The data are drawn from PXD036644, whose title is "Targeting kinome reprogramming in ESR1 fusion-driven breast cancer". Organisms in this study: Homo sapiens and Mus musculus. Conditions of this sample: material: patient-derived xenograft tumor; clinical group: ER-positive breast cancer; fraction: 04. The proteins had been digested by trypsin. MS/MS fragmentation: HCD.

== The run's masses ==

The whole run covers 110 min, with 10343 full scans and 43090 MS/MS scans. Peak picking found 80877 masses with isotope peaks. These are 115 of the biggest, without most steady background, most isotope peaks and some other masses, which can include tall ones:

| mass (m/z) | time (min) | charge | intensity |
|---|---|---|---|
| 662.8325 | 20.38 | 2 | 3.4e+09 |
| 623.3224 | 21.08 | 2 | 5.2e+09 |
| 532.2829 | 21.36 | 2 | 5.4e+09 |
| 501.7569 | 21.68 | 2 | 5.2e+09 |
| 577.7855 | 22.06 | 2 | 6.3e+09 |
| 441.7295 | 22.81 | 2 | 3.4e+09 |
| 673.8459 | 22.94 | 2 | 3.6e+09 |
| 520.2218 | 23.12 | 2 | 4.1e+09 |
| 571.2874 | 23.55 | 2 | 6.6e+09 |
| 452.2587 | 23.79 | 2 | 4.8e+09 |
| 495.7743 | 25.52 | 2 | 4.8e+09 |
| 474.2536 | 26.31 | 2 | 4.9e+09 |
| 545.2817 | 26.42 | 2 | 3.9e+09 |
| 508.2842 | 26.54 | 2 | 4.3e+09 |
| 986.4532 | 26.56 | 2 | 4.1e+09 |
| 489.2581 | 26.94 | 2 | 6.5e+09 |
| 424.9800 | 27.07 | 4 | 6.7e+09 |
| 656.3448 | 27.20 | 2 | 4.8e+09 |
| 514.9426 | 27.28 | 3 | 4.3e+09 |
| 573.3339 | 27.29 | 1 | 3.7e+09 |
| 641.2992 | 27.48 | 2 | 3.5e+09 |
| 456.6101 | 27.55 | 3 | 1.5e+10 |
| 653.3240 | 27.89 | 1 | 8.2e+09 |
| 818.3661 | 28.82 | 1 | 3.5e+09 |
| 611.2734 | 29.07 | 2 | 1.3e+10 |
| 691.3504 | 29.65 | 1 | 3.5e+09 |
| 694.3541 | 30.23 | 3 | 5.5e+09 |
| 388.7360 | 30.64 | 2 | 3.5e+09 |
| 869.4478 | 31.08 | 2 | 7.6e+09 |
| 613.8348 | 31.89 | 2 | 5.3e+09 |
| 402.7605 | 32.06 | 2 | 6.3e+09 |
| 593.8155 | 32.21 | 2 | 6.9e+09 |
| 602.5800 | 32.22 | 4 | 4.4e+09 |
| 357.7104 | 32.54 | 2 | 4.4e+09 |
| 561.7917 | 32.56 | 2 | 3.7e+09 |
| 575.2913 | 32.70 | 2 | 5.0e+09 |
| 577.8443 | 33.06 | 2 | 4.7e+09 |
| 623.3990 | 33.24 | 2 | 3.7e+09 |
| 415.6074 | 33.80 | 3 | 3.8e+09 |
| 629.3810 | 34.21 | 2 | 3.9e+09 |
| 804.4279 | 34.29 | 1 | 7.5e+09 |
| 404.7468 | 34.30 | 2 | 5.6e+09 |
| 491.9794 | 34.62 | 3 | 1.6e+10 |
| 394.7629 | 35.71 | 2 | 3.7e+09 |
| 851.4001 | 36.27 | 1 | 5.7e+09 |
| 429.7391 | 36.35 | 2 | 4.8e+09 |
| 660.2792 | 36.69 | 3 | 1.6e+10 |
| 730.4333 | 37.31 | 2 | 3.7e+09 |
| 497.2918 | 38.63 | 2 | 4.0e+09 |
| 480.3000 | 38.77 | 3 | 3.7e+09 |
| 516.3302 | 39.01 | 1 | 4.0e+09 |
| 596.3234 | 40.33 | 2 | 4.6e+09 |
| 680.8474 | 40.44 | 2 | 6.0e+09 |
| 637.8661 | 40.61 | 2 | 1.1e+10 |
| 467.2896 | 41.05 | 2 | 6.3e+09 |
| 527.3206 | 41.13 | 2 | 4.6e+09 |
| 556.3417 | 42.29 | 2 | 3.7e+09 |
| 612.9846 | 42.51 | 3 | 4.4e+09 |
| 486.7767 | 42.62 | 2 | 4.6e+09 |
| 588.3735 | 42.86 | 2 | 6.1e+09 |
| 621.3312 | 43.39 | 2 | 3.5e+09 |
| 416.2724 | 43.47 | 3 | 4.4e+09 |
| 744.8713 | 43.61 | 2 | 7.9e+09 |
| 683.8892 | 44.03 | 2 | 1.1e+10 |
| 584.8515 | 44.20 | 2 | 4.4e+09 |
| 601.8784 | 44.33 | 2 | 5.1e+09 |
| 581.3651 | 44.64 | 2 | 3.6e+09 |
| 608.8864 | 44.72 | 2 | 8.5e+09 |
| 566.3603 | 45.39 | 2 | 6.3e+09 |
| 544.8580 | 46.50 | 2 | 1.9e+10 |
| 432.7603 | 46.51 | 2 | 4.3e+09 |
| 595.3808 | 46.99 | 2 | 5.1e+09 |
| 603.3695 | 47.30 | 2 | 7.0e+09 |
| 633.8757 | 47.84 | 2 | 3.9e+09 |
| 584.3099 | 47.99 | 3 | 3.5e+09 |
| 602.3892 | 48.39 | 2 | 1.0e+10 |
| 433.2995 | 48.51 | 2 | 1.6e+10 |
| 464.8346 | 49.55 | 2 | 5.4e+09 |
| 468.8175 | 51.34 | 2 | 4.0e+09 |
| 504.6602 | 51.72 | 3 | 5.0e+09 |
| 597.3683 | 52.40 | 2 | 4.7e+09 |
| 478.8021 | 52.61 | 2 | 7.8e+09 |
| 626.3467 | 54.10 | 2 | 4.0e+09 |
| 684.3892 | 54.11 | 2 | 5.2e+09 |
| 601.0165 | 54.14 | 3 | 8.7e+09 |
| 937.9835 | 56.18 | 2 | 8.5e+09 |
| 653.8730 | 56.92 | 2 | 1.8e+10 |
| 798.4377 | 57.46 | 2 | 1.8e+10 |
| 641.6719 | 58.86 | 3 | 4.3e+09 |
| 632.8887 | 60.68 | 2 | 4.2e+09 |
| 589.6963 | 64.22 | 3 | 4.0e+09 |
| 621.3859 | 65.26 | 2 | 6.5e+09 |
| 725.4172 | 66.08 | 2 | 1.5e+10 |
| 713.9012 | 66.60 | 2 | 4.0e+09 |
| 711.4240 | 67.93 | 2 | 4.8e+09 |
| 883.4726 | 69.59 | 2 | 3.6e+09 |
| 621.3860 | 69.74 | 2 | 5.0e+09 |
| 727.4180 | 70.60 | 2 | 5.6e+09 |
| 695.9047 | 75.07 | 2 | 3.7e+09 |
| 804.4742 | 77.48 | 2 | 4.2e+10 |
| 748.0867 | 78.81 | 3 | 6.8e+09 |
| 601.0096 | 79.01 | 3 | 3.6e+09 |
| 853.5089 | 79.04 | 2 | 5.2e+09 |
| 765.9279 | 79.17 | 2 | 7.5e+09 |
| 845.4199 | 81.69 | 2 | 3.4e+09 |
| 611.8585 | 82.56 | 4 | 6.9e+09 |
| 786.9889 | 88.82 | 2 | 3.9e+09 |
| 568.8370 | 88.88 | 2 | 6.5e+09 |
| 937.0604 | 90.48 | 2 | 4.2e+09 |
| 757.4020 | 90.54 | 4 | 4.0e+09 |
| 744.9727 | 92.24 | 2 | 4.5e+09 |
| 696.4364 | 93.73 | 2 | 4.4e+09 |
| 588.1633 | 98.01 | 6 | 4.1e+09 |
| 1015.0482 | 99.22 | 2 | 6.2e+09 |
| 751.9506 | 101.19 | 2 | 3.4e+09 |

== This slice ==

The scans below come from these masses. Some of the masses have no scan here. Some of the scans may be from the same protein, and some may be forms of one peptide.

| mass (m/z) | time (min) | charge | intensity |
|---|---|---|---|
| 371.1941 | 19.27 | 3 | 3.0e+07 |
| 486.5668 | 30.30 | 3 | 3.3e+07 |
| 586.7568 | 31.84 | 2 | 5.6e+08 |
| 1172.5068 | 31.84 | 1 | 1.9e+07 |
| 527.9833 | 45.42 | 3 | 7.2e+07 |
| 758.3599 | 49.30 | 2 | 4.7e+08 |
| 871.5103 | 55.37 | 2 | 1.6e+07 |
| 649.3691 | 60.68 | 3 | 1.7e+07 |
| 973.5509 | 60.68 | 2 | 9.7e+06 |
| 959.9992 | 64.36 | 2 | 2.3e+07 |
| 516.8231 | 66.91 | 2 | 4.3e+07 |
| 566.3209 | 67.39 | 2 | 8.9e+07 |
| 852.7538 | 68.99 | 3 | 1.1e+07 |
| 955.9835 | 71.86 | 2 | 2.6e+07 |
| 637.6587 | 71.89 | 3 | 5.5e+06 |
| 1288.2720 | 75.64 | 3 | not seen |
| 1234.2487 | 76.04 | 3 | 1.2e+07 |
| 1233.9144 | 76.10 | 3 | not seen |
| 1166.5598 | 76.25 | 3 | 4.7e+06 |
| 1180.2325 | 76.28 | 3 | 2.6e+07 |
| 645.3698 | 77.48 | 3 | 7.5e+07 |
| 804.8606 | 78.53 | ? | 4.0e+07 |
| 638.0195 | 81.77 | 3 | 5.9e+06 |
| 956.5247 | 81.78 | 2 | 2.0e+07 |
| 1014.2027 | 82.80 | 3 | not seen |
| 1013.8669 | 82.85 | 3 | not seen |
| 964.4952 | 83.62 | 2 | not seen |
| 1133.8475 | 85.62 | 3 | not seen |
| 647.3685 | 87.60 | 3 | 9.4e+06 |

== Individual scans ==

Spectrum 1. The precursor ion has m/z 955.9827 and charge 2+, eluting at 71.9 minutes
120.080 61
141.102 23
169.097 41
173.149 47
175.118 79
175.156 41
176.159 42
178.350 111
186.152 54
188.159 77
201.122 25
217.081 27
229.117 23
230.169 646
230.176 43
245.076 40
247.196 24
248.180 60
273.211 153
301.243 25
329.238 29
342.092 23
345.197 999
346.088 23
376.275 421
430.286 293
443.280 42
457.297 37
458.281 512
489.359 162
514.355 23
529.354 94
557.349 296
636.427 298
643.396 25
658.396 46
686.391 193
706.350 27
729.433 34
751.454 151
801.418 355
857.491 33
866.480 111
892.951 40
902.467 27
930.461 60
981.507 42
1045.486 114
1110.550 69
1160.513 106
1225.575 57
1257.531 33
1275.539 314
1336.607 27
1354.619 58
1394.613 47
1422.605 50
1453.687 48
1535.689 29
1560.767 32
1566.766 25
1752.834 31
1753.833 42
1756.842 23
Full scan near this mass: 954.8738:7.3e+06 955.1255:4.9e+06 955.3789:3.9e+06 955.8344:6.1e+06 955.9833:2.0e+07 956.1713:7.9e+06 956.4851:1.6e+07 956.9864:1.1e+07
Peptide call: (tmt)-DIVEDEDDDFLK(tmt)
Certainty: confident, 99%
Protein: RNA polymerase I-specific transcription initiation factor RRN3 (RRN3, Q9NYV6, Homo sapiens)
Marked peaks: b1 (345.197) | tag ion (230.169) | b2 (458.281) | y1 (376.275) | b5 (801.418) | b9 (1275.539) | y3 (636.427) | b3 (557.349) | a2 (430.286) | b4 (686.391) | y2 (489.359) | y4 (751.454) | b7 (1045.486) | y5 (866.480) | b8 (1160.513) | a3 (529.354) | y7 (1110.550) | immonium F (120.080) | b6 (930.461) | y9 (1354.619) | y8 (1225.575) | b10 (1422.605) | y10 (1453.687) | a10 (1394.613) | a4 (658.396) | y6 (981.507) | internal ED (245.076) | b9-H2O (1257.531) | b11 (1535.689) | y9-H2O (1336.607) | internal ED-CO (217.081) | a6 (902.467) | y11 (1566.766) | internal VE-CO (201.122) | internal VE (229.117) | internal DDD (346.088)

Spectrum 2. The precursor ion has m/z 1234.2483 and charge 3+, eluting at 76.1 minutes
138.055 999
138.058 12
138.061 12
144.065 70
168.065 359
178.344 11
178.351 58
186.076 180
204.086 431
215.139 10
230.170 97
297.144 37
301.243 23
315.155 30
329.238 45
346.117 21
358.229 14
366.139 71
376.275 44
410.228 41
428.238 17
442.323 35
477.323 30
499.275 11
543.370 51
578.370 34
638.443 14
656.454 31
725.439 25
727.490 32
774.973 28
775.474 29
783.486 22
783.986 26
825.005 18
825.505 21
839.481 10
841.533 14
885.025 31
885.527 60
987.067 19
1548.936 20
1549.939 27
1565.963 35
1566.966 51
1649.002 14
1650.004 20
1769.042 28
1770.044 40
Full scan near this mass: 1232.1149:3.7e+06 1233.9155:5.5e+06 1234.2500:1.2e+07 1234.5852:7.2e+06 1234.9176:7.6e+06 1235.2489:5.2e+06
Peptide call: (tmt)-VLTLANFTTK(tmt), glycosylated (about 2134 Da of glycan, composition uncertain), taking the precursor as the M+1 isotope peak
Certainty: fairly confident, 90%
Protein: Thy-1 membrane glycoprotein (Thy1, P01831, Mus musculus)
Marked peaks: oxonium HexNAc fragment (138.055) | oxonium HexNAc (204.086) | oxonium HexNAc-2H2O (168.065) | oxonium HexNAc-H2O (186.076) | tag ion (230.170) | oxonium HexHexNAc (366.139) | oxonium HexNAc fragment (144.065) | Y1++ 13C (885.527) | b3 (543.370) | Y0 13C (1566.966) | b1 (329.238) | y1 (376.275) | Y1 13C (1770.044) | b2 (442.323) | Y0 (1565.963) | y3 (578.370) | b5 (727.490) | b4 (656.454) | Y1++ (885.025) | y2 (477.323) | Y1 (1769.042) | Y0++ 13C (783.986) | y4 (725.439) | a1 (301.243) | Y0++ (783.486) | b4-H2O (638.443) | b6 (841.533) | y5 (839.481) | internal LT (215.139)

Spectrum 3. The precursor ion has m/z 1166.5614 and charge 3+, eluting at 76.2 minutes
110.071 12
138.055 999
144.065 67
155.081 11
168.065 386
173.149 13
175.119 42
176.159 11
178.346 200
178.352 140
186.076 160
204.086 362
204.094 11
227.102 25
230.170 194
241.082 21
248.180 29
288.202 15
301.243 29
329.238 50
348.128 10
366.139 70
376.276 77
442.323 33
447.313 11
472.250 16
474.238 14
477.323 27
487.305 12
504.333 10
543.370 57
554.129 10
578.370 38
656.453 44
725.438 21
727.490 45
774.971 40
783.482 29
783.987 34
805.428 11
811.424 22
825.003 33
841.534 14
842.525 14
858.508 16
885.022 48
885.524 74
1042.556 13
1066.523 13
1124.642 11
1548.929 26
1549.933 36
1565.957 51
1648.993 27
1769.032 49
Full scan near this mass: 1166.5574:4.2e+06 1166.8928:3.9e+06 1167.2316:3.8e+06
Peptide call: (tmt)-VLTLANFTTK(tmt), glycosylated (about 1931 Da of glycan, composition uncertain), taking the precursor as the M+1 isotope peak
Certainty: fairly confident, 90%
Protein: Thy-1 membrane glycoprotein (Thy1, P01831, Mus musculus)
Marked peaks: oxonium HexNAc fragment (138.055) | oxonium HexNAc-2H2O (168.065) | oxonium HexNAc (204.086) | tag ion (230.170) | oxonium HexNAc-H2O (186.076) | y1 (376.276) | Y1++ 13C (885.524) | oxonium HexHexNAc (366.139) | oxonium HexNAc fragment (144.065) | b3 (543.370) | Y0 (1565.957) | b1 (329.238) | Y1 (1769.032) | Y1++ (885.022) | b5 (727.490) | b4 (656.453) | y3 (578.370) | Y0++ 13C (783.987) | b2 (442.323) | a1 (301.243) | Y0++ (783.482) | y2 (477.323) | y4 (725.438) | b6 (841.534) | y8 (1124.642)

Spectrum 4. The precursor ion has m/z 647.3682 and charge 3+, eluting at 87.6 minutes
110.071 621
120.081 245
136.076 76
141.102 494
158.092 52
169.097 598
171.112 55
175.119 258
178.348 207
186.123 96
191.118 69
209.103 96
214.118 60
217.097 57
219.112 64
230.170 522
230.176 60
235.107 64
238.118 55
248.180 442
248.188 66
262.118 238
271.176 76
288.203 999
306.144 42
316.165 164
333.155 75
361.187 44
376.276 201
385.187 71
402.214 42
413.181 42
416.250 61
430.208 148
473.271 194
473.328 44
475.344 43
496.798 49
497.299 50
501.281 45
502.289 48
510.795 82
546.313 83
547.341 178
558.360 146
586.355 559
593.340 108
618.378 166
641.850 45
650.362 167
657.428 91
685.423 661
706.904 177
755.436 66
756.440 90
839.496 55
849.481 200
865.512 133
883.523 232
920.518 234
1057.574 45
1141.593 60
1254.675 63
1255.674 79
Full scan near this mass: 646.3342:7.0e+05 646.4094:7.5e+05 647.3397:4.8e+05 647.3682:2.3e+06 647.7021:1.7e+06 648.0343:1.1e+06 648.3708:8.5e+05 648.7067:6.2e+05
Peptide call: (tmt)-WGLVPTHAYAVLDIR
Certainty: confident, 99%
Protein: Calpain-7 (CAPN7, Q9Y6W3, Homo sapiens)
Marked peaks: y2 (288.203) | b4 (685.423) | immonium H (110.071) | b3 (586.355) | tag ion (230.170) | y1 (175.119) | y8 (920.518) | b6 (883.523) | y7 (849.481) | b2 (473.271) | a3 (558.360) | b6-H2O (865.512) | internal HA (209.103) | a4 (657.428) | b8++ (546.313) | b7++ (510.795) | y11 (1255.674) | y2-NH3 (271.176) | immonium Y (136.076) | internal AY (235.107) | b9 (1254.675) | b1 (416.250) | y10-NH3 (1141.593) | internal GL (171.112) | y1-NH3 (158.092) | y9 (1057.574) | internal AYA (306.144)

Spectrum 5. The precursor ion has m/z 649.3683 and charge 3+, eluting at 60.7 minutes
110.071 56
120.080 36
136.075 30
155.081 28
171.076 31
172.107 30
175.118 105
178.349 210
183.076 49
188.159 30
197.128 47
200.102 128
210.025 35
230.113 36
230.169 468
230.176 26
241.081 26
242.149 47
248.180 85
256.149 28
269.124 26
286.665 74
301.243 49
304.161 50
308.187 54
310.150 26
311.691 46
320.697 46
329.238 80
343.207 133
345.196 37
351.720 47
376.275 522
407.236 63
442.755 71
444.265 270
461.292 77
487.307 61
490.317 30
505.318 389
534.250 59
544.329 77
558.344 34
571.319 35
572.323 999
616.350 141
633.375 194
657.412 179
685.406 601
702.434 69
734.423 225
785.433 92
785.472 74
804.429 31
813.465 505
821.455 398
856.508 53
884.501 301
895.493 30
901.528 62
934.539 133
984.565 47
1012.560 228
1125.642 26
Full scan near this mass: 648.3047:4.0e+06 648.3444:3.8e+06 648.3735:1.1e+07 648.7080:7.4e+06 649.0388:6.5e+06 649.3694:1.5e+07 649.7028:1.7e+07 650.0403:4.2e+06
Peptide call: (tmt)-VDQLQAQLSTQEK(tmt)
Certainty: confident, 99%
Protein: Calcium-binding and coiled-coil domain-containing protein 2 (CALCOCO2, Q13137, Homo sapiens)
Marked peaks: b3 (572.323) | b4 (685.406) | y1 (376.275) | b5 (813.465) | tag ion (230.169) | y5 (821.455) | y2 (505.318) | b6 (884.501) | b2 (444.265) | b7 (1012.560) | y4 (734.423) | y3 (633.375) | a4 (657.412) | y3-NH3 (616.350) | y6 (934.539) | internal QA (200.102) | b1 (329.238) | a3 (544.329) | a5 (785.472) | y2-H2O (487.307) | y3-H2O++ (308.187) | a6 (856.508) | a1 (301.243) | internal QL (242.149) | a7 (984.565) | internal TQ (230.113) | y5-NH3 (804.429) | internal QA-CO (172.107) | b8 (1125.642)

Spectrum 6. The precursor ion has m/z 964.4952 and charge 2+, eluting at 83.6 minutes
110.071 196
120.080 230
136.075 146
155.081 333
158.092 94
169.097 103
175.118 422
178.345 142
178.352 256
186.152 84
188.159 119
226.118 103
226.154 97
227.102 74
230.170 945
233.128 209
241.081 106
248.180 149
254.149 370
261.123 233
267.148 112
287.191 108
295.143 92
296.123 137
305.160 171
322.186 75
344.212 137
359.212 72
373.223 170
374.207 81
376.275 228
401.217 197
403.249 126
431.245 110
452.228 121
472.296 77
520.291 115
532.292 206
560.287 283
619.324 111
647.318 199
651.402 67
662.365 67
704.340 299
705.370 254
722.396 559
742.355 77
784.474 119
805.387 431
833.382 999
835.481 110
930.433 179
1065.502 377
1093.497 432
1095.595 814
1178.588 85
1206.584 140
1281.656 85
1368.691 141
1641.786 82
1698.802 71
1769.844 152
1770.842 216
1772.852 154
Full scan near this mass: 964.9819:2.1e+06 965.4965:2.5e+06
Peptide call: (tmt)-GGSESGEPYIPGVFFR
Certainty: fairly confident, 90%
Protein: Ribosome assembly protein METTL17, mitochondrial (METTL17, Q9H7H0, Homo sapiens)
Marked peaks: b7 (833.382) | tag ion (230.170) | y9 (1095.595) | y6 (722.396) | b9 (1093.497) | a7 (805.387) | y1 (175.118) | a9 (1065.502) | internal PGV (254.149) | internal PG (155.081) | b6 (704.340) | b4 (560.287) | y6-NH3 (705.370) | internal PY (261.123) | immonium F (120.080) | internal PY-CO (233.128) | a4 (532.292) | b5 (647.318) | internal PGVF (401.217) | b8 (930.433) | y2-NH3 (305.160) | immonium Y (136.075) | y12 (1368.691) | b10 (1206.584) | b2 (344.212) | a3 (403.249) | y3-NH3 (452.228) | internal FF-CO (267.148) | a5 (619.324) | y7 (835.481) | b3 (431.245) | b1 (287.191) | y1-NH3 (158.092) | internal FF (295.143) | a10 (1178.588) | y11 (1281.656) | y15 (1641.786) | internal PYI (374.207) | y2 (322.186) | internal EP (227.102)

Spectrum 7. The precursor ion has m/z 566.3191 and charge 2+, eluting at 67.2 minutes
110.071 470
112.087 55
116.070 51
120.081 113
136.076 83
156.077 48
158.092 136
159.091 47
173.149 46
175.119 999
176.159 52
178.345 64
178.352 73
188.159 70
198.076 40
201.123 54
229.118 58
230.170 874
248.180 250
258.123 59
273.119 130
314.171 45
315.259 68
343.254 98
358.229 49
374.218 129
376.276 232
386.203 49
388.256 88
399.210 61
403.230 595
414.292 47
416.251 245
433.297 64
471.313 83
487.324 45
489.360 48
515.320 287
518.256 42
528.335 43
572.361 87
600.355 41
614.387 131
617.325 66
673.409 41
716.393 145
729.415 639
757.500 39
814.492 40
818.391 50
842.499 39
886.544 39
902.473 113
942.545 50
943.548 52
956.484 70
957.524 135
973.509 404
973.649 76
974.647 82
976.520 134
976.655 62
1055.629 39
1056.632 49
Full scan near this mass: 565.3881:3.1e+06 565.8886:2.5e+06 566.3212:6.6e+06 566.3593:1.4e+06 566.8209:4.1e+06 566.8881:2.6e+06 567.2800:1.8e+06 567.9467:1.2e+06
Peptide call: (tmt)-WVVDLDR
Certainty: confident, 99%
Protein: Fibronectin type III domain-containing protein 1 (FNDC1, Q4ZHG4, Homo sapiens)
Marked peaks: y1 (175.119) | tag ion (230.170) | b4 (729.415) | y3 (403.230) | b2 (515.320) | b1 (416.251) | y6 (716.393) | y1-NH3 (158.092) | b6 (957.524) | b3 (614.387) | y2-NH3 (273.119) | a1 (388.256) | y5 (617.325) | internal DL (229.118) | immonium R-NH3 (112.087) | internal DL-CO (201.123) | y3-NH3 (386.203) | immonium W (159.091) | internal VVD (314.171) | a2 (487.324) | y4 (518.256) | b5 (842.499)
Likely interfering peptide: (tmt)-QLTLEQLHAVEISAVHSR, charge 4, m/z 565.82; its peaks: y3 (399.210) | b2 (471.313) | b3 (572.361) | b5 (814.492) | b6 (942.545) | b7 (1055.629)

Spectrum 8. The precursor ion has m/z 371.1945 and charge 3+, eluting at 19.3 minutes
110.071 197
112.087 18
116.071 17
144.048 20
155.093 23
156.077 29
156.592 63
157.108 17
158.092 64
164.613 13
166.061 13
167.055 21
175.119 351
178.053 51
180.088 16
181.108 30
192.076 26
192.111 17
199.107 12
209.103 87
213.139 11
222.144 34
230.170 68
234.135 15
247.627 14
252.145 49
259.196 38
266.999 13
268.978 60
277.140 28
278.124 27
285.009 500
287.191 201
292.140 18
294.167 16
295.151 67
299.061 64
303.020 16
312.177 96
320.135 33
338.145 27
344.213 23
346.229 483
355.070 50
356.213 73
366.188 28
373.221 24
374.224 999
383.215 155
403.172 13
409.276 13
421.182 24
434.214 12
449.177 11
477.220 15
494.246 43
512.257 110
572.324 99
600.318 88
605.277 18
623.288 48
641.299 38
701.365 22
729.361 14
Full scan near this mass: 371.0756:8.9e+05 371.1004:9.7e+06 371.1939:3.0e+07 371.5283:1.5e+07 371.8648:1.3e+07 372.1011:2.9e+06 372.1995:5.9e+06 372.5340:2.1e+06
Peptide call: (tmt)-GSPEEAHR
Certainty: confident, 99%
Protein: Ribosome assembly protein METTL17, mitochondrial (METTL17, Q9H7H0, Homo sapiens)
Marked peaks: b2 (374.224) | a2 (346.229) | y1 (175.119) | b1 (287.191) | immonium H (110.071) | y3 (383.215) | y4 (512.257) | a4 (572.324) | y2 (312.177) | b4 (600.318) | internal AH (209.103) | b2-H2O (356.213) | tag ion (230.170) | y2-NH3 (295.151) | y1-NH3 (158.092) | y2++ (156.592) | y5-H2O (623.288) | y4-H2O (494.246) | a1 (259.196) | y5 (641.299) | internal EAH-H2O (320.135) | internal AH-CO (181.108) | y3-NH3 (366.188) | internal EAH (338.145) | a5 (701.365) | immonium R-NH3 (112.087) | y1-H2O (157.108) | y3++ (192.111) | y2-H2O (294.167) | b5 (729.361) | y4-H2O++ (247.627)

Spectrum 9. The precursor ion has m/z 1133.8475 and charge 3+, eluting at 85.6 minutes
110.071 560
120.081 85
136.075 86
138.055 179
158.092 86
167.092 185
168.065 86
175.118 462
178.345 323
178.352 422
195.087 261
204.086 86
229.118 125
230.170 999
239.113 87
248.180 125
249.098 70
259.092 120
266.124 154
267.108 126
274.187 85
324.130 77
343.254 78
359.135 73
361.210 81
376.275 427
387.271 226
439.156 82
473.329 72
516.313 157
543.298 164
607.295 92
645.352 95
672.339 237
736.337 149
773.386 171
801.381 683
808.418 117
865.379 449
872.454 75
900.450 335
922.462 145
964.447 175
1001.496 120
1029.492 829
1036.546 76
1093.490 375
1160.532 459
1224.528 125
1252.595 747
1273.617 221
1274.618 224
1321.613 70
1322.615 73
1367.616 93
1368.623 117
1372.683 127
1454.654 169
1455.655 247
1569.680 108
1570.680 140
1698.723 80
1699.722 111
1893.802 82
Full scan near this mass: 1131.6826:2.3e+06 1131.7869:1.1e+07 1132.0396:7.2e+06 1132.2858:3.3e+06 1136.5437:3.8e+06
Peptide call: (tmt)-M(ox)TEEEVEMLVAGHEDSN(deam)GC(cam)INYEELVR
Certainty: confident, 99%
Protein: a variant or close relative of Myosin light polypeptide 6 (MYL6, P60660, Homo sapiens)
Marked peaks: tag ion (230.170) | b7-CH4SO (1029.492) | y10 (1252.595) | b5-CH4SO (801.381) | immonium H (110.071) | y1 (175.118) | b8-CH4SO (1160.532) | b5 (865.379) | b7 (1093.490) | b6-CH4SO (900.450) | y12 13C (1455.655) | b4-CH4SO (672.339) | y3 (387.271) | b9-CH4SO 13C (1274.618) | b9-CH4SO (1273.617) | b6 (964.447) | y12 (1454.654) | b3-CH4SO (543.298) | y4 (516.313) | internal AGH (266.124) | b4 (736.337) | y7 (922.462) | y13 13C (1570.680) | b10-CH4SO (1372.683) | b8 (1224.528) | y6 (808.418) | y11 13C (1368.623) | y14 13C (1699.722) | y13 (1569.680) | y5 (645.352) | y11 (1367.616) | b3 (607.295) | immonium Y (136.075) | y1-NH3 (158.092) | y2 (274.187) | internal GHED (439.156) | y14 (1698.723) | internal GHE (324.130)

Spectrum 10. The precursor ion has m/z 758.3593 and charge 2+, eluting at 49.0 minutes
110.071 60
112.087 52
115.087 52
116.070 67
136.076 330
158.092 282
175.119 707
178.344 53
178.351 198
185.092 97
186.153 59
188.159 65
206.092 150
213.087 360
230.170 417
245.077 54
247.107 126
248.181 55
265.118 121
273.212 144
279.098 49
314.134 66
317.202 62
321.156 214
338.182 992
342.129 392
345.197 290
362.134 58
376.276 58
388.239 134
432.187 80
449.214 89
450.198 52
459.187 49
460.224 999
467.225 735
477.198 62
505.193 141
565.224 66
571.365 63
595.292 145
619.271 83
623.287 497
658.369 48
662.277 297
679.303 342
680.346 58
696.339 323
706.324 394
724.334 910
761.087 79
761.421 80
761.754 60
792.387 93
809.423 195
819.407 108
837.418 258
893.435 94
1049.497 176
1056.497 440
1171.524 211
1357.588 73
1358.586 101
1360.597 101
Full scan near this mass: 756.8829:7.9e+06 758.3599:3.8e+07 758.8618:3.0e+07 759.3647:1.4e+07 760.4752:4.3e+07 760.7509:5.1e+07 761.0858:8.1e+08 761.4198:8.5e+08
Peptide call: (tmt)-DDYTIPDEYR
Certainty: confident, 99%
Protein: Matrin-3 (MATR3, P43243, Homo sapiens)
Marked peaks: b2 (460.224) | y2 (338.182) | b4 (724.334) | y3 (467.225) | y1 (175.119) | b3 (623.287) | y8 (1056.497) | tag ion (230.170) | b4-H2O (706.324) | internal PDE (342.129) | internal PD (213.087) | y5 (679.303) | immonium Y (136.076) | a4 (696.339) | y5-NH3 (662.277) | b1 (345.197) | y1-NH3 (158.092) | b5 (837.418) | y2-NH3 (321.156) | y9 (1171.524) | a5 (809.423) | b7 (1049.497) | a3 (595.292) | internal PDEY (505.193) | internal YT-H2O (247.107) | internal YT (265.118) | b5-H2O (819.407) | internal PD-CO (185.092) | y7 (893.435) | y6 (792.387) | y3-H2O (449.214) | y4-NH3 (565.224) | a1 (317.202) | internal DE (245.077) | y3-NH3 (450.198) | immonium R-NH3 (112.087) | internal DY (279.098)

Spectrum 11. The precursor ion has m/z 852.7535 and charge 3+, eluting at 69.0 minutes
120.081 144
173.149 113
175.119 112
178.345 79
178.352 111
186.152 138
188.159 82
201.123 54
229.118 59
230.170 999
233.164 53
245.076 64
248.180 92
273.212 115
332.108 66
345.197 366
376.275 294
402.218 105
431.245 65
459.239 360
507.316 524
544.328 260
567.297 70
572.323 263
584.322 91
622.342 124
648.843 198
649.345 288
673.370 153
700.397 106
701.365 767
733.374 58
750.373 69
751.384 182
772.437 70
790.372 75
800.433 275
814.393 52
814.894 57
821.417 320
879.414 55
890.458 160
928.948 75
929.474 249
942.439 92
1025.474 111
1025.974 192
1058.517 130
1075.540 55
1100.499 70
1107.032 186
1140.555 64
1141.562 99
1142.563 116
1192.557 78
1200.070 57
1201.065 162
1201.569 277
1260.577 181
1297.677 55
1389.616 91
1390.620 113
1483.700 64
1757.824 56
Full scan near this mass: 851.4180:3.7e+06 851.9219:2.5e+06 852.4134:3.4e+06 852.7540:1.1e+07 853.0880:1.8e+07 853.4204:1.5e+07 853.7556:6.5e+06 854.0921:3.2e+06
Peptide call: (tmt)-DGGIEVEESDEFIREDMK(tmt)
Certainty: confident, 99%
Protein: Stromal interaction molecule 2 (STIM2, Q9P246, Homo sapiens)
Marked peaks: tag ion (230.170) | b5 (701.365) | y2 (507.316) | b1 (345.197) | b3 (459.239) | y1 (376.275) | y8++ 13C (649.345) | b6 (800.433) | b4 (572.323) | a4 (544.328) | b7 (929.474) | y8++ (648.843) | b16++ 13C (1025.974) | y4 (751.384) | b10 (1260.577) | y5-NH3 (890.458) | a5 (673.370) | immonium F (120.081) | b8 (1058.517) | y3 (622.342) | b11 13C (1390.620) | b16++ (1025.474) | b2 (402.218) | b11 (1389.616) | y7++ (584.322) | a6 (772.437) | internal ESD (332.108) | a3 (431.245) | internal DE (245.076) | internal EV (229.118) | y4-H2O (733.374) | y11++ 13C (814.894) | internal EV-CO (201.123) | y11++ (814.393)

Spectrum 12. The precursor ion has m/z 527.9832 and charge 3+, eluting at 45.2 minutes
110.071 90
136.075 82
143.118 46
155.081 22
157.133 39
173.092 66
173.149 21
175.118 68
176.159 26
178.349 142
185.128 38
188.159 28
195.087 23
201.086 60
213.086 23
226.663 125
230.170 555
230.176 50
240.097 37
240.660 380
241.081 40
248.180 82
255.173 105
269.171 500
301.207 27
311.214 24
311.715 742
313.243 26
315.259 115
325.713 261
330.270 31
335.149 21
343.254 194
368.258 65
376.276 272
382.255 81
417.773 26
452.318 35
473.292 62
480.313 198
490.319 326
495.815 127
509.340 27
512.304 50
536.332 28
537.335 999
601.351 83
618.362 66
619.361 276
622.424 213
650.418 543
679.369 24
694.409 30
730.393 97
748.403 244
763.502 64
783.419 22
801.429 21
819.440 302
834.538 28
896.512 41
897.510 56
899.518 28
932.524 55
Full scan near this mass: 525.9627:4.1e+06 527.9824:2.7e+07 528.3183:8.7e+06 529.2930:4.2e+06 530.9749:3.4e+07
Peptide call: (tmt)-IHGIIAEENK(tmt)
Certainty: confident, 99%
Protein: TBC1 domain family member 9B (TBC1D9B, Q66K14, Homo sapiens)
Marked peaks: b3 (537.335) | tag ion (230.170) | b4 (650.418) | b3++ (269.171) | b2++ (240.660) | y2 (490.319) | y5 (819.440) | y3 (619.361) | y1 (376.276) | b4++ (325.713) | y4 (748.403) | a4 (622.424) | b2 (480.313) | b1 (343.254) | a1 (315.259) | y4-H2O (730.393) | immonium H (110.071) | y3-H2O (601.351) | b5++ (382.255) | internal AE-CO (173.092) | b5 (763.502) | y2-NH3 (473.292) | internal AE (201.086) | y6 (932.524) | internal IA-CO (157.133) | internal IA (185.128) | a2 (452.318) | b6 (834.538) | a3 (509.340) | b6++ (417.773) | internal HG (195.087) | y5-H2O (801.429)

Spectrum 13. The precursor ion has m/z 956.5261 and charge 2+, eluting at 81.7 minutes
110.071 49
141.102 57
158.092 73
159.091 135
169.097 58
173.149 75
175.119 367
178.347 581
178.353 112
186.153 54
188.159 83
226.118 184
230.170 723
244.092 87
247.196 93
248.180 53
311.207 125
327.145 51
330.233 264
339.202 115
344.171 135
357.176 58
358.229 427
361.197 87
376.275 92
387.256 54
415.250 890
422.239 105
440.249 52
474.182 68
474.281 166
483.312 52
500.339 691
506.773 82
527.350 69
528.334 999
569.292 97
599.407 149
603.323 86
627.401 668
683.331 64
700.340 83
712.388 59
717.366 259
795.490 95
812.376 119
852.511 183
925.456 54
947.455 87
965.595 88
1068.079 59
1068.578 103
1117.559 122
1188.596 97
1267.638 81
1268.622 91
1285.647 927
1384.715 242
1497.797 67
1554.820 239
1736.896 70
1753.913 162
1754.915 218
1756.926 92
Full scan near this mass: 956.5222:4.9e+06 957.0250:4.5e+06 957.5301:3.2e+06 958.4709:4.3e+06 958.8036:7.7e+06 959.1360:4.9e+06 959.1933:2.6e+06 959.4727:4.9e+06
Peptide call: (tmt)-QGIVPAGLTENELWR
Certainty: confident, 99%
Protein: Sideroflexin-1 (Sfxn1, Q99JR1, Mus musculus)
Marked peaks: b3 (528.334) | y11 (1285.647) | b2 (415.250) | tag ion (230.170) | a3 (500.339) | b4 (627.401) | b1 (358.229) | y1 (175.119) | a1 (330.233) | y5 (717.366) | y12 (1384.715) | y14 (1554.820) | internal PAG (226.118) | b7 (852.511) | y3 (474.281) | a4 (599.407) | y2-NH3 (344.171) | immonium W (159.091) | y9 (1117.559) | internal PAGL (339.202) | internal PAGLTE (569.292) | y10 (1188.596) | b6 (795.490) | y11-NH3 (1268.622) | b8 (965.595) | y7 (947.455) | internal EN (244.092) | y2 (361.197) | y4 (603.323) | y5-NH3 (700.340) | y11-H2O (1267.638) | y1-NH3 (158.092) | internal TENE (474.182) | y13 (1497.797) | internal NEL (357.176) | internal PA (169.097) | internal PA-CO (141.102) | a2 (387.256) | internal PAGLT (440.249)

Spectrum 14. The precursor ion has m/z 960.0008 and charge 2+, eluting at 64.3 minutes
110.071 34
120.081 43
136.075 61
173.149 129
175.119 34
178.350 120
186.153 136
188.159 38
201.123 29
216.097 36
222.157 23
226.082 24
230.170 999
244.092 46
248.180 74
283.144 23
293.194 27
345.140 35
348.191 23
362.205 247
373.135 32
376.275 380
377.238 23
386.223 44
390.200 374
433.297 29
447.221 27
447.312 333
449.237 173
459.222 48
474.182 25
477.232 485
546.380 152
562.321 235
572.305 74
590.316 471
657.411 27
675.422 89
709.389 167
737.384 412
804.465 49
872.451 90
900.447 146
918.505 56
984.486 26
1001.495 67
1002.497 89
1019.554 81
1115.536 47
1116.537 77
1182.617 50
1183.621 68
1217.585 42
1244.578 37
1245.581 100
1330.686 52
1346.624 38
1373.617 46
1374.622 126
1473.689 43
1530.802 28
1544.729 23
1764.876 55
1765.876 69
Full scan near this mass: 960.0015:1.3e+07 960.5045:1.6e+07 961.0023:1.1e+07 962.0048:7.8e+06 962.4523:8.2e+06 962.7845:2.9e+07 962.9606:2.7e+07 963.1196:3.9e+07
Peptide call: (tmt)-C(cam)SLFYTNEEVAK(tmt)
Certainty: confident, 99%
Protein: Matrin-3 (MATR3, P43243, Homo sapiens)
Marked peaks: tag ion (230.170) | b2 (477.232) | b3 (590.316) | b4 (737.384) | y1 (376.275) | b1 (390.200) | y2 (447.312) | a1 (362.205) | a3 (562.321) | a2 (449.237) | a4 (709.389) | y3 (546.380) | b5 (900.447) | a5 (872.451) | y4 (675.422) | y7 (1019.554) | b3-H2O (572.305) | y8 13C (1183.621) | b6 (1001.495) | immonium Y (136.075) | y6 (918.505) | y8 (1182.617) | y5 (804.465) | b2-H2O (459.222) | b7 (1115.536) | b9 (1373.617) | internal NE (244.092) | immonium F (120.081) | b8 (1244.578) | internal TN (216.097) | internal TNE (345.140) | internal NEE (373.135) | internal SL (201.123) | y4-H2O (657.411) | internal TNEE (474.182) | internal NE-H2O (226.082) | internal SLF (348.191)

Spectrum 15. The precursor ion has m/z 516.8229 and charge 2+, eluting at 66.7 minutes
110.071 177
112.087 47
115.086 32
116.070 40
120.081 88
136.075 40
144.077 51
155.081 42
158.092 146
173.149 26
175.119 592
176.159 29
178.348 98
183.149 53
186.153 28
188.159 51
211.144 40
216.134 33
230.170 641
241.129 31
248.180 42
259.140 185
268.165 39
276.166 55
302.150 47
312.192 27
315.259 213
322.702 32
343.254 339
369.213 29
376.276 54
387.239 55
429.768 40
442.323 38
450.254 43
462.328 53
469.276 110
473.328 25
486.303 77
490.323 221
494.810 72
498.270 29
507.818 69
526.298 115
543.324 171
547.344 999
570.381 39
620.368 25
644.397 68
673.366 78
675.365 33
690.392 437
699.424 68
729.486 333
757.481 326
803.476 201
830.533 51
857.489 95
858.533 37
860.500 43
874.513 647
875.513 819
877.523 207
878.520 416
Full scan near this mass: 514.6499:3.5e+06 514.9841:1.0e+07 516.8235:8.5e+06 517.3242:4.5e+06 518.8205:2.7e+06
Peptide call: (tmt)-LFGPLTR
Certainty: confident, 99%
Protein: Stromal interaction molecule 2 (STIM2, Q9P246, Homo sapiens) (or a close relative)
Marked peaks: b3 (547.344) | tag ion (230.170) | y1 (175.119) | y6 (690.392) | b1 (343.254) | a5 (729.486) | b5 (757.481) | b2 (490.323) | a1 (315.259) | y2-NH3 (259.140) | y5 (543.324) | y1-NH3 (158.092) | y5-NH3 (526.298) | y4-NH3 (469.276) | immonium F (120.081) | y6-NH3 (673.366) | y4 (486.303) | parent-H2O++ (507.818) | b4 (644.397) | y2 (276.166) | a2 (462.328) | internal PL-CO (183.149) | a6 (830.533) | internal FGP (302.150) | immonium R-NH3 (112.087) | internal GP (155.081) | internal PL (211.144) | internal GPL (268.165) | b6 (858.533) | internal GPLT (369.213) | internal PLT (312.192)

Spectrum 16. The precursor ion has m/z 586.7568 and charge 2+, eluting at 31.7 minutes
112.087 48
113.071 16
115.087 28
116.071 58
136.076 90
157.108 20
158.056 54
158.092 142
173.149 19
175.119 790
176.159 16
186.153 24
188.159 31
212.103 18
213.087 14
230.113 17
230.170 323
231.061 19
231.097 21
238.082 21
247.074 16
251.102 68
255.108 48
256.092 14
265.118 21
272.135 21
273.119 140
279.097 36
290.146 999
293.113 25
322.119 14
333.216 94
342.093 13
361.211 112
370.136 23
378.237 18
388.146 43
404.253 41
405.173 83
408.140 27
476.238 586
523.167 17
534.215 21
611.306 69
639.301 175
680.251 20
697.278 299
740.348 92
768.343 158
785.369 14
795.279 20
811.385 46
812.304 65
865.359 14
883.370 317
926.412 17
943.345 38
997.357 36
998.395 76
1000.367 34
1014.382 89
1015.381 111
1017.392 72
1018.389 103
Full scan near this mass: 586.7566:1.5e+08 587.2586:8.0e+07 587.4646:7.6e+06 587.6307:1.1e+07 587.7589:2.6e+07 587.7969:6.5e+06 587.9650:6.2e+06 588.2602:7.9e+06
Peptide call: (tmt)-MDYEDDR
Certainty: confident, 99%
Protein: Matrin-3 (MATR3, P43243, Homo sapiens)
Marked peaks: y2 (290.146) | y1 (175.119) | b2 (476.238) | tag ion (230.170) | b5 (883.370) | y5 (697.278) | b3 (639.301) | b4 (768.343) | y1-NH3 (158.092) | y2-NH3 (273.119) | b1 (361.211) | a1 (333.216) | a4 (740.348) | immonium Y (136.076) | y3 (405.173) | b6 (998.395) | a3 (611.306) | internal DY-CO (251.102) | y6 (812.304) | immonium R-NH3 (112.087) | y3-NH3 (388.146) | internal DY (279.097) | internal DYE (408.140) | internal YE (293.113) | y2-H2O (272.135) | internal YE-CO (265.118) | y4 (534.215) | y6-NH3 (795.279) | y1-H2O (157.108) | y5-NH3 (680.251) | internal DD (231.061) | internal DYED (523.167) | b5-H2O (865.359)

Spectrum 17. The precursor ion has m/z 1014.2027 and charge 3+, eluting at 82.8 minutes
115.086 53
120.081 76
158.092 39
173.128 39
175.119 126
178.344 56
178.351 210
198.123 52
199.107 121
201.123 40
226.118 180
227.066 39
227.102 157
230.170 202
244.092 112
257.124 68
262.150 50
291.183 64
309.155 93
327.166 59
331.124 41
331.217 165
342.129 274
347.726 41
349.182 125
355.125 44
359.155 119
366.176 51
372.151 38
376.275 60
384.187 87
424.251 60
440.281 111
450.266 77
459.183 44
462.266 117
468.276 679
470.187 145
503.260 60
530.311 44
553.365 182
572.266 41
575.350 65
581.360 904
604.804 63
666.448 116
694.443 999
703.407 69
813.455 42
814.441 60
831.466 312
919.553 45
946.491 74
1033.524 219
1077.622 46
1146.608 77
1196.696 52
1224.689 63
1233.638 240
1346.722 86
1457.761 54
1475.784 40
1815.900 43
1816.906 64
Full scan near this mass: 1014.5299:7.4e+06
Peptide call: (tmt)-THLLPQTGFPEDQLSLSDQQILSSR picked at isotope +1
Certainty: confident, 99%
Protein: Sentrin-specific protease 1 (SENP1, Q9P0U3, Homo sapiens)
Marked peaks: b4 (694.443) | b3 (581.360) | b2 (468.276) | y7 (831.466) | internal PED (342.129) | y11 (1233.638) | y9 (1033.524) | tag ion (230.170) | a3 (553.365) | internal PQ (226.118) | b1 (331.217) | internal PE (227.102) | internal PEDQ (470.187) | y1 (175.119) | y3 (349.182) | internal PE-CO (199.107) | y4 (462.266) | a4 (666.448) | internal DQ (244.092) | a2 (440.281) | internal PQT-H2O (309.155) | internal PQTG (384.187) | y12 (1346.722) | y10 (1146.608) | b2-H2O (450.266) | immonium F (120.081) | y8 (946.491) | y6 (703.407) | internal QQ (257.124) | y5 (575.350) | b3++ (291.183) | y16 13C (1816.906) | b9 (1224.689) | y7-NH3 (814.441) | internal PQT (327.166) | y13-NH3 (1457.761) | internal PQ-CO (198.123) | a9 (1196.696) | y2 (262.150) | b8 (1077.622) | b6 (919.553) | internal SDQQ (459.183) | b8-H2O++ (530.311) | y16 (1815.900) | y7-H2O (813.455) | b4++ (347.726) | internal SDQ (331.124) | internal LS (201.123) | y1-NH3 (158.092) | internal LS-CO (173.128) | internal DQQ (372.151)

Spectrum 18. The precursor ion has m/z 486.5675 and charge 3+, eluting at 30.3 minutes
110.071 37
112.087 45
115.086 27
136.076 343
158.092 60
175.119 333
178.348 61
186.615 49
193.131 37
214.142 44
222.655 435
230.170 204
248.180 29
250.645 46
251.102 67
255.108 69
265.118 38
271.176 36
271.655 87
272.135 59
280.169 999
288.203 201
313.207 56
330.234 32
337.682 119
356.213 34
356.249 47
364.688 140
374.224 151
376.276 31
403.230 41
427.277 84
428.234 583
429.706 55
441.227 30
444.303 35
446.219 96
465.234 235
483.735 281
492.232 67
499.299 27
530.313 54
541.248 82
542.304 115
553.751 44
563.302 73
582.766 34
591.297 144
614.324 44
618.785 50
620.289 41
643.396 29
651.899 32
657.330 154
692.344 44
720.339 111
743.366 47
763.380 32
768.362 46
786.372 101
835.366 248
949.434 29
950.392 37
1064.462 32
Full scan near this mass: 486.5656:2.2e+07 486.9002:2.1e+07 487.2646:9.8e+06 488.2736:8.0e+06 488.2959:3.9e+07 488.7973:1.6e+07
Peptide call: (tmt)-M(ox)DYEDDRLR
Certainty: confident, 99%
Protein: Matrin-3 (MATR3, P43243, Homo sapiens)
Marked peaks: y4++ (280.169) | b2-CH4SO (428.234) | y3++ (222.655) | immonium Y (136.076) | y1 (175.119) | y7++ (483.735) | b5-CH4SO (835.366) | parent-CH4SO+++ (465.234) | tag ion (230.170) | y2 (288.203) | y5-NH3 (657.330) | b3-CH4SO (591.297) | y5++ (337.682) | y4-NH3 (542.304) | b4-CH4SO (720.339) | y6-NH3 (786.372) | y4-NH3++ (271.655) | y3-NH3 (427.277) | y8++ (541.248) | b2 (492.232) | y1-NH3 (158.092) | internal DR (272.135) | immonium R-NH3 (112.087) | y3-NH3++ (214.142) | b6-CH4SO (950.392) | y2-NH3 (271.176) | y3 (444.303) | y8-NH3 (1064.462) | y7-NH3 (949.434)

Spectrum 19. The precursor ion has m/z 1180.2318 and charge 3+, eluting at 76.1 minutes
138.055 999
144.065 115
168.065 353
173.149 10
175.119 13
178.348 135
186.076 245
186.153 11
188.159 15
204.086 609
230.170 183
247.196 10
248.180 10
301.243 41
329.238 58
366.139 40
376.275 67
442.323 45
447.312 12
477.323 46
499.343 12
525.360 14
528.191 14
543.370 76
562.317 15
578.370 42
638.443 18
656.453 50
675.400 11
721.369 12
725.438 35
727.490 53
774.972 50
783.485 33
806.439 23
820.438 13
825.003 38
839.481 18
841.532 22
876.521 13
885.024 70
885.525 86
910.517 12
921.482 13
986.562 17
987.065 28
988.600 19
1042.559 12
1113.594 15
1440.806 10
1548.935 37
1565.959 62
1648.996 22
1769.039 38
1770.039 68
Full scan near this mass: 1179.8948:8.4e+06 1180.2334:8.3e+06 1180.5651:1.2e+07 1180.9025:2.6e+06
Peptide call: (tmt)-VLTLANFTTK(tmt), glycosylated (about 1972 Da of glycan, composition uncertain), taking the precursor as the M+1 isotope peak
Certainty: fairly confident, 90%
Protein: Thy-1 membrane glycoprotein (Thy1, P01831, Mus musculus)
Marked peaks: oxonium HexNAc fragment (138.055) | oxonium HexNAc (204.086) | oxonium HexNAc-2H2O (168.065) | oxonium HexNAc-H2O (186.076) | tag ion (230.170) | oxonium HexNAc fragment (144.065) | Y1++ 13C (885.525) | b3 (543.370) | Y1++ (885.024) | Y1 13C (1770.039) | y1 (376.275) | Y0 (1565.959) | b1 (329.238) | b5 (727.490) | b4 (656.453) | y2 (477.323) | b2 (442.323) | y3 (578.370) | a1 (301.243) | oxonium HexHexNAc (366.139) | Y1 (1769.039) | y4 (725.438) | Y0++ (783.485) | Y2++ 13C (987.065) | b6 (841.532) | b7 (988.600) | b4-H2O (638.443) | y5 (839.481) | Y2++ (986.562) | b3-H2O (525.360) | oxonium Hex2HexNAc (528.191) | y6 (910.517)

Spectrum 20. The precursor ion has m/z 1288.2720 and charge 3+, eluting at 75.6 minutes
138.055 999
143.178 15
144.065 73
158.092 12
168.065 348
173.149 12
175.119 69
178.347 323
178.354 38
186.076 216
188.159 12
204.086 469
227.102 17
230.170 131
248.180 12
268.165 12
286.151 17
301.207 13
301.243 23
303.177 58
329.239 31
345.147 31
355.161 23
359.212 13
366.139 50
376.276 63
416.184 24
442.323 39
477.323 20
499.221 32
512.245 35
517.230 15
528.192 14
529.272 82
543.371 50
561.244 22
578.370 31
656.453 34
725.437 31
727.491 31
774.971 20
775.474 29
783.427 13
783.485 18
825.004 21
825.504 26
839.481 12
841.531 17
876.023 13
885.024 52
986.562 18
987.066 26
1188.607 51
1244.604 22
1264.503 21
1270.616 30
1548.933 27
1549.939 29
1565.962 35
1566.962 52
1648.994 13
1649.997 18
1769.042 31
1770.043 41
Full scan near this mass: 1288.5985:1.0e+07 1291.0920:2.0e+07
Peptide call: (tmt)-VLTLANFTTK(tmt) plus an N-glycan near 2296 Da; its composition is open, taking the precursor as the M+1 isotope peak
Certainty: fairly confident, 90%
Protein: Thy-1 membrane glycoprotein (Thy1, P01831, Mus musculus)
Marked peaks: oxonium HexNAc fragment (138.055) | oxonium HexNAc (204.086) | oxonium HexNAc-2H2O (168.065) | oxonium HexNAc-H2O (186.076) | tag ion (230.170) | oxonium HexNAc fragment (144.065) | y1 (376.276) | Y0 13C (1566.962) | Y1++ (885.024) | oxonium HexHexNAc (366.139) | b3 (543.371) | Y1 13C (1770.043) | b2 (442.323) | Y0 (1565.962) | b4 (656.453) | y4 (725.437) | y3 (578.370) | b1 (329.239) | b5 (727.491) | Y1 (1769.042) | Y2++ 13C (987.066) | a1 (301.243) | y2 (477.323) | Y0++ (783.485) | Y2++ (986.562) | b6 (841.531) | oxonium Hex2HexNAc (528.192) | y5 (839.481)

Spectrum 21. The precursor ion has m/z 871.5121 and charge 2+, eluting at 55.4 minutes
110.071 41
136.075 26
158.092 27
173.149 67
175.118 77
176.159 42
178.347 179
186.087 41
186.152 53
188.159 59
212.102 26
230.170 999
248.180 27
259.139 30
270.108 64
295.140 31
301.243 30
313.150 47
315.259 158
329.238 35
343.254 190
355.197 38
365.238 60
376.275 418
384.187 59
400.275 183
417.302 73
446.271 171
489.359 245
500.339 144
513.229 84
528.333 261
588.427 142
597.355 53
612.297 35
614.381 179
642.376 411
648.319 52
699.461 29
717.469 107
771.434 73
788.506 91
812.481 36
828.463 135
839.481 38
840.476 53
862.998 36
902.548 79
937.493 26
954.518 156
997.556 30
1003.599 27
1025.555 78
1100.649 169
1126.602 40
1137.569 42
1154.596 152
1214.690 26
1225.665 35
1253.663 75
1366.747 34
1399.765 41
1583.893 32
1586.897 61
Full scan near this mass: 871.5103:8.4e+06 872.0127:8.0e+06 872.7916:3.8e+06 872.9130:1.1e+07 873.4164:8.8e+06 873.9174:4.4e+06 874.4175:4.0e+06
Peptide call: (tmt)-LGQNPTNAEVLK(tmt)
Certainty: confident, 99%
Protein: Myosin light polypeptide 6 (MYL6, P60660, Homo sapiens) (or a close relative)
Marked peaks: tag ion (230.170) | y1 (376.275) | b4 (642.376) | b3 (528.333) | y2 (489.359) | b1 (343.254) | b2 (400.275) | a4 (614.381) | y8 (1100.649) | a1 (315.259) | b7 (954.518) | b9 (1154.596) | a3 (500.339) | y3 (588.427) | y4 (717.469) | y5 (788.506) | internal PTNAE (513.229) | y6 (902.548) | b8 (1025.555) | b10 (1253.663) | internal PTNA (384.187) | b6 (840.476) | internal NPT (313.150) | b9-NH3 (1137.569) | y11 (1399.765) | internal GQ (186.087) | a9 (1126.602) | a6 (812.481) | parent-NH3++ (862.998) | internal PTNAEV (612.297) | a10 (1225.665) | b11 (1366.747) | internal NPT-H2O (295.140) | a8 (997.556) | y4-H2O (699.461) | y7 (1003.599) | internal GQ-CO (158.092) | internal NP (212.102) | y9 (1214.690) | b7-NH3 (937.493)

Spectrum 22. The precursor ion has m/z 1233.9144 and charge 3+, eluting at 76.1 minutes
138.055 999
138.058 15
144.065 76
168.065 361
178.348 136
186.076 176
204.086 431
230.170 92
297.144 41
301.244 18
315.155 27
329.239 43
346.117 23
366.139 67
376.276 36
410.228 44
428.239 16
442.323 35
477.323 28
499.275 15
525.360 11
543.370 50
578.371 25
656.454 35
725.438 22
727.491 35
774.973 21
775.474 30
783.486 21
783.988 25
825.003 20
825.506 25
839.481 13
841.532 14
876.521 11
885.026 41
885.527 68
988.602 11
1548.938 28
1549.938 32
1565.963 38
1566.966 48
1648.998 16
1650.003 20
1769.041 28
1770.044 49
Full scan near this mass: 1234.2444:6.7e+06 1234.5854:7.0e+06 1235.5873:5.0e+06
Peptide call: (tmt)-VLTLANFTTK(tmt) carrying about 2134 Da of N-glycan of unsettled composition
Certainty: fairly confident, 90%
Protein: Thy-1 membrane glycoprotein (Thy1, P01831, Mus musculus)
Marked peaks: oxonium HexNAc fragment (138.055) | oxonium HexNAc (204.086) | oxonium HexNAc-2H2O (168.065) | oxonium HexNAc-H2O (186.076) | tag ion (230.170) | oxonium HexNAc fragment (144.065) | Y1++ 13C (885.527) | oxonium HexHexNAc (366.139) | b3 (543.370) | Y1 13C (1770.044) | Y0 13C (1566.966) | b1 (329.239) | Y1++ (885.026) | Y0 (1565.963) | y1 (376.276) | b4 (656.454) | b5 (727.491) | b2 (442.323) | Y1 (1769.041) | y2 (477.323) | Y0++ 13C (783.988) | y3 (578.371) | y4 (725.438) | Y0++ (783.486) | a1 (301.244) | b6 (841.532) | y5 (839.481) | b7 (988.602) | b3-H2O (525.360)

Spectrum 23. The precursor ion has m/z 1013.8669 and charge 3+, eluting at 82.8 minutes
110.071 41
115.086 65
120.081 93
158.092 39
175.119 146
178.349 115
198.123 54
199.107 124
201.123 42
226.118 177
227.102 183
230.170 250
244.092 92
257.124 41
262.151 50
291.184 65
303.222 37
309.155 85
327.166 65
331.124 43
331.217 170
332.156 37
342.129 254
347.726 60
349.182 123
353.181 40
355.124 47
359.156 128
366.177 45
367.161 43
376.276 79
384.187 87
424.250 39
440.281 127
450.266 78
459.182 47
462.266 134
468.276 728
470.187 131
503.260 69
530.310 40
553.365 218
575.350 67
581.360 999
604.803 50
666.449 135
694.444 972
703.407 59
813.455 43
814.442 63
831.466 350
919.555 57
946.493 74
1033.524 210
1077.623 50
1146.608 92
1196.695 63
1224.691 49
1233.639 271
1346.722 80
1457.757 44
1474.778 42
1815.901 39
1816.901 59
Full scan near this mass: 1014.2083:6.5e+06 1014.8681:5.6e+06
Peptide call: (tmt)-THLLPQTGFPEDQLSLSDQQILSSR
Certainty: confident, 99%
Protein: Sentrin-specific protease 1 (SENP1, Q9P0U3, Homo sapiens)
Marked peaks: b3 (581.360) | b4 (694.444) | b2 (468.276) | y7 (831.466) | y11 (1233.639) | internal PED (342.129) | tag ion (230.170) | a3 (553.365) | y9 (1033.524) | internal PE (227.102) | internal PQ (226.118) | b1 (331.217) | y1 (175.119) | a4 (666.449) | y4 (462.266) | internal PEDQ (470.187) | a2 (440.281) | internal PE-CO (199.107) | y3 (349.182) | immonium F (120.081) | internal DQ (244.092) | y10 (1146.608) | internal PQTG (384.187) | internal PQT-H2O (309.155) | y12 (1346.722) | b2-H2O (450.266) | y8 (946.493) | y5 (575.350) | internal PQT (327.166) | b3++ (291.184) | a9 (1196.695) | y7-NH3 (814.442) | b4++ (347.726) | y16 13C (1816.901) | y6 (703.407) | b6 (919.555) | internal PQ-CO (198.123) | b8 (1077.623) | y2 (262.151) | b9 (1224.691) | internal SDQQ (459.182) | y13-NH3 (1457.757) | internal SDQ (331.124) | y7-H2O (813.455) | y13 (1474.778) | internal LS (201.123) | immonium H (110.071) | internal QQ (257.124) | b8-H2O++ (530.310) | y1-NH3 (158.092) | y16 (1815.901) | y3-NH3 (332.156) | a1 (303.222)

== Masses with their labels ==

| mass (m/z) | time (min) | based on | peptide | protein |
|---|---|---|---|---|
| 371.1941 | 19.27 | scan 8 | (tmt)-GSPEEAHR | METTL17 |
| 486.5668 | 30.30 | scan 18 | (tmt)-M(ox)DYEDDRLR | MATR3 |
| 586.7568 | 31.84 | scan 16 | (tmt)-MDYEDDR | MATR3 |
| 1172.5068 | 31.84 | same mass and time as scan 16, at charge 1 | (tmt)-MDYEDDR | MATR3 |
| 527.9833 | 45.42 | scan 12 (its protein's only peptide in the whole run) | (tmt)-IHGIIAEENK(tmt) | TBC1D9B (rests on one peptide) |
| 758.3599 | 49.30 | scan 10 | (tmt)-DDYTIPDEYR | MATR3 |
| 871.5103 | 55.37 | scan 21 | (tmt)-LGQNPTNAEVLK(tmt) | MYL6 (or a close relative) |
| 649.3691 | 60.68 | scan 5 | (tmt)-VDQLQAQLSTQEK(tmt) | CALCOCO2 |
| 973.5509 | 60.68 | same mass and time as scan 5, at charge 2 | (tmt)-VDQLQAQLSTQEK(tmt) | CALCOCO2 |
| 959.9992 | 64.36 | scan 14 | (tmt)-C(cam)SLFYTNEEVAK(tmt) | MATR3 |
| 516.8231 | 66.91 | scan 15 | (tmt)-LFGPLTR | STIM2 (or a close relative) |
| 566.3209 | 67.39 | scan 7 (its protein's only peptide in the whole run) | (tmt)-WVVDLDR | FNDC1 (rests on one peptide) |
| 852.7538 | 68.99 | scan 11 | (tmt)-DGGIEVEESDEFIREDMK(tmt) | STIM2 |
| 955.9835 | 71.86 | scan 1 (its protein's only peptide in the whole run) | (tmt)-DIVEDEDDDFLK(tmt) | RRN3 (rests on one peptide) |
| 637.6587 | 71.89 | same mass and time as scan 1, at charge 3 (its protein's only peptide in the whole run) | (tmt)-DIVEDEDDDFLK(tmt) | RRN3 (rests on one peptide) |
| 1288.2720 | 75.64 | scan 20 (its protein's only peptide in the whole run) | (tmt)-VLTLANFTTK(tmt) plus an N-glycan near 2296 Da; its composition is open, taking the precursor as the M+1 isotope peak | Thy1 (rests on one peptide) |
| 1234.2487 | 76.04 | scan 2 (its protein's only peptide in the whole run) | (tmt)-VLTLANFTTK(tmt) with an N-glycan of about 2134 Da, composition not settled, taking the precursor as the M+1 isotope peak | Thy1 (rests on one peptide) |
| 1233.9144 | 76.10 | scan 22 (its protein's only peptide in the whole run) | (tmt)-VLTLANFTTK(tmt) with an N-glycan of about 2134 Da, composition not settled | Thy1 (rests on one peptide) |
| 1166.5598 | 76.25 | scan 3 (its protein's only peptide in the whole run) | (tmt)-VLTLANFTTK(tmt), glycosylated (about 1931 Da of glycan, composition uncertain), taking the precursor as the M+1 isotope peak | Thy1 (rests on one peptide) |
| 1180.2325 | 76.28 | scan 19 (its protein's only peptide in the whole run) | (tmt)-VLTLANFTTK(tmt) carrying about 1972 Da of N-glycan of unsettled composition, taking the precursor as the M+1 isotope peak | Thy1 (rests on one peptide) |
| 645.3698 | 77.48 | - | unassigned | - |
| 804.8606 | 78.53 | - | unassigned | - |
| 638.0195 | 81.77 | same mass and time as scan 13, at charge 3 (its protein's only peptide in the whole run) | (tmt)-QGIVPAGLTENELWR | Sfxn1 (rests on one peptide) |
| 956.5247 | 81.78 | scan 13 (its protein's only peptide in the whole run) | (tmt)-QGIVPAGLTENELWR | Sfxn1 (rests on one peptide) |
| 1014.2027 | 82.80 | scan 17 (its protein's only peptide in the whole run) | (tmt)-THLLPQTGFPEDQLSLSDQQILSSR picked at isotope +1 | SENP1 (rests on one peptide) |
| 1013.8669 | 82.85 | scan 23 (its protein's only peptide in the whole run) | (tmt)-THLLPQTGFPEDQLSLSDQQILSSR | SENP1 (rests on one peptide) |
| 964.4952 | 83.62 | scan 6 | (tmt)-GGSESGEPYIPGVFFR | METTL17 |
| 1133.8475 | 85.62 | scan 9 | (tmt)-M(ox)TEEEVEMLVAGHEDSN(deam)GC(cam)INYEELVR | a variant or close relative of MYL6 |
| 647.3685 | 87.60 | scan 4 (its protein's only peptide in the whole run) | (tmt)-WGLVPTHAYAVLDIR | CAPN7 (rests on one peptide) |

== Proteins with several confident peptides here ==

- Scans 6 and 8: 2 peptides of Ribosome assembly protein METTL17, mitochondrial (METTL17, Q9H7H0, Homo sapiens). These scans cover residues 233-248 and 377-384 of its 456 residues.
- Scans 9 and 21: 2 peptides of Myosin light polypeptide 6 (MYL6, P60660, Homo sapiens) or of its close relatives.
- Scans 10, 14, 16 and 18: 4 peptides of Matrin-3 (MATR3, P43243, Homo sapiens). These scans cover residues 217-225, 771-780 and 806-817 of its 847 residues.
- Scans 11 and 15: 2 peptides of Stromal interaction molecule 2 (STIM2, Q9P246, Homo sapiens). These scans cover residues 84-101 and 203-209 of its 746 residues. 1 of the peptides could also come from a close relative.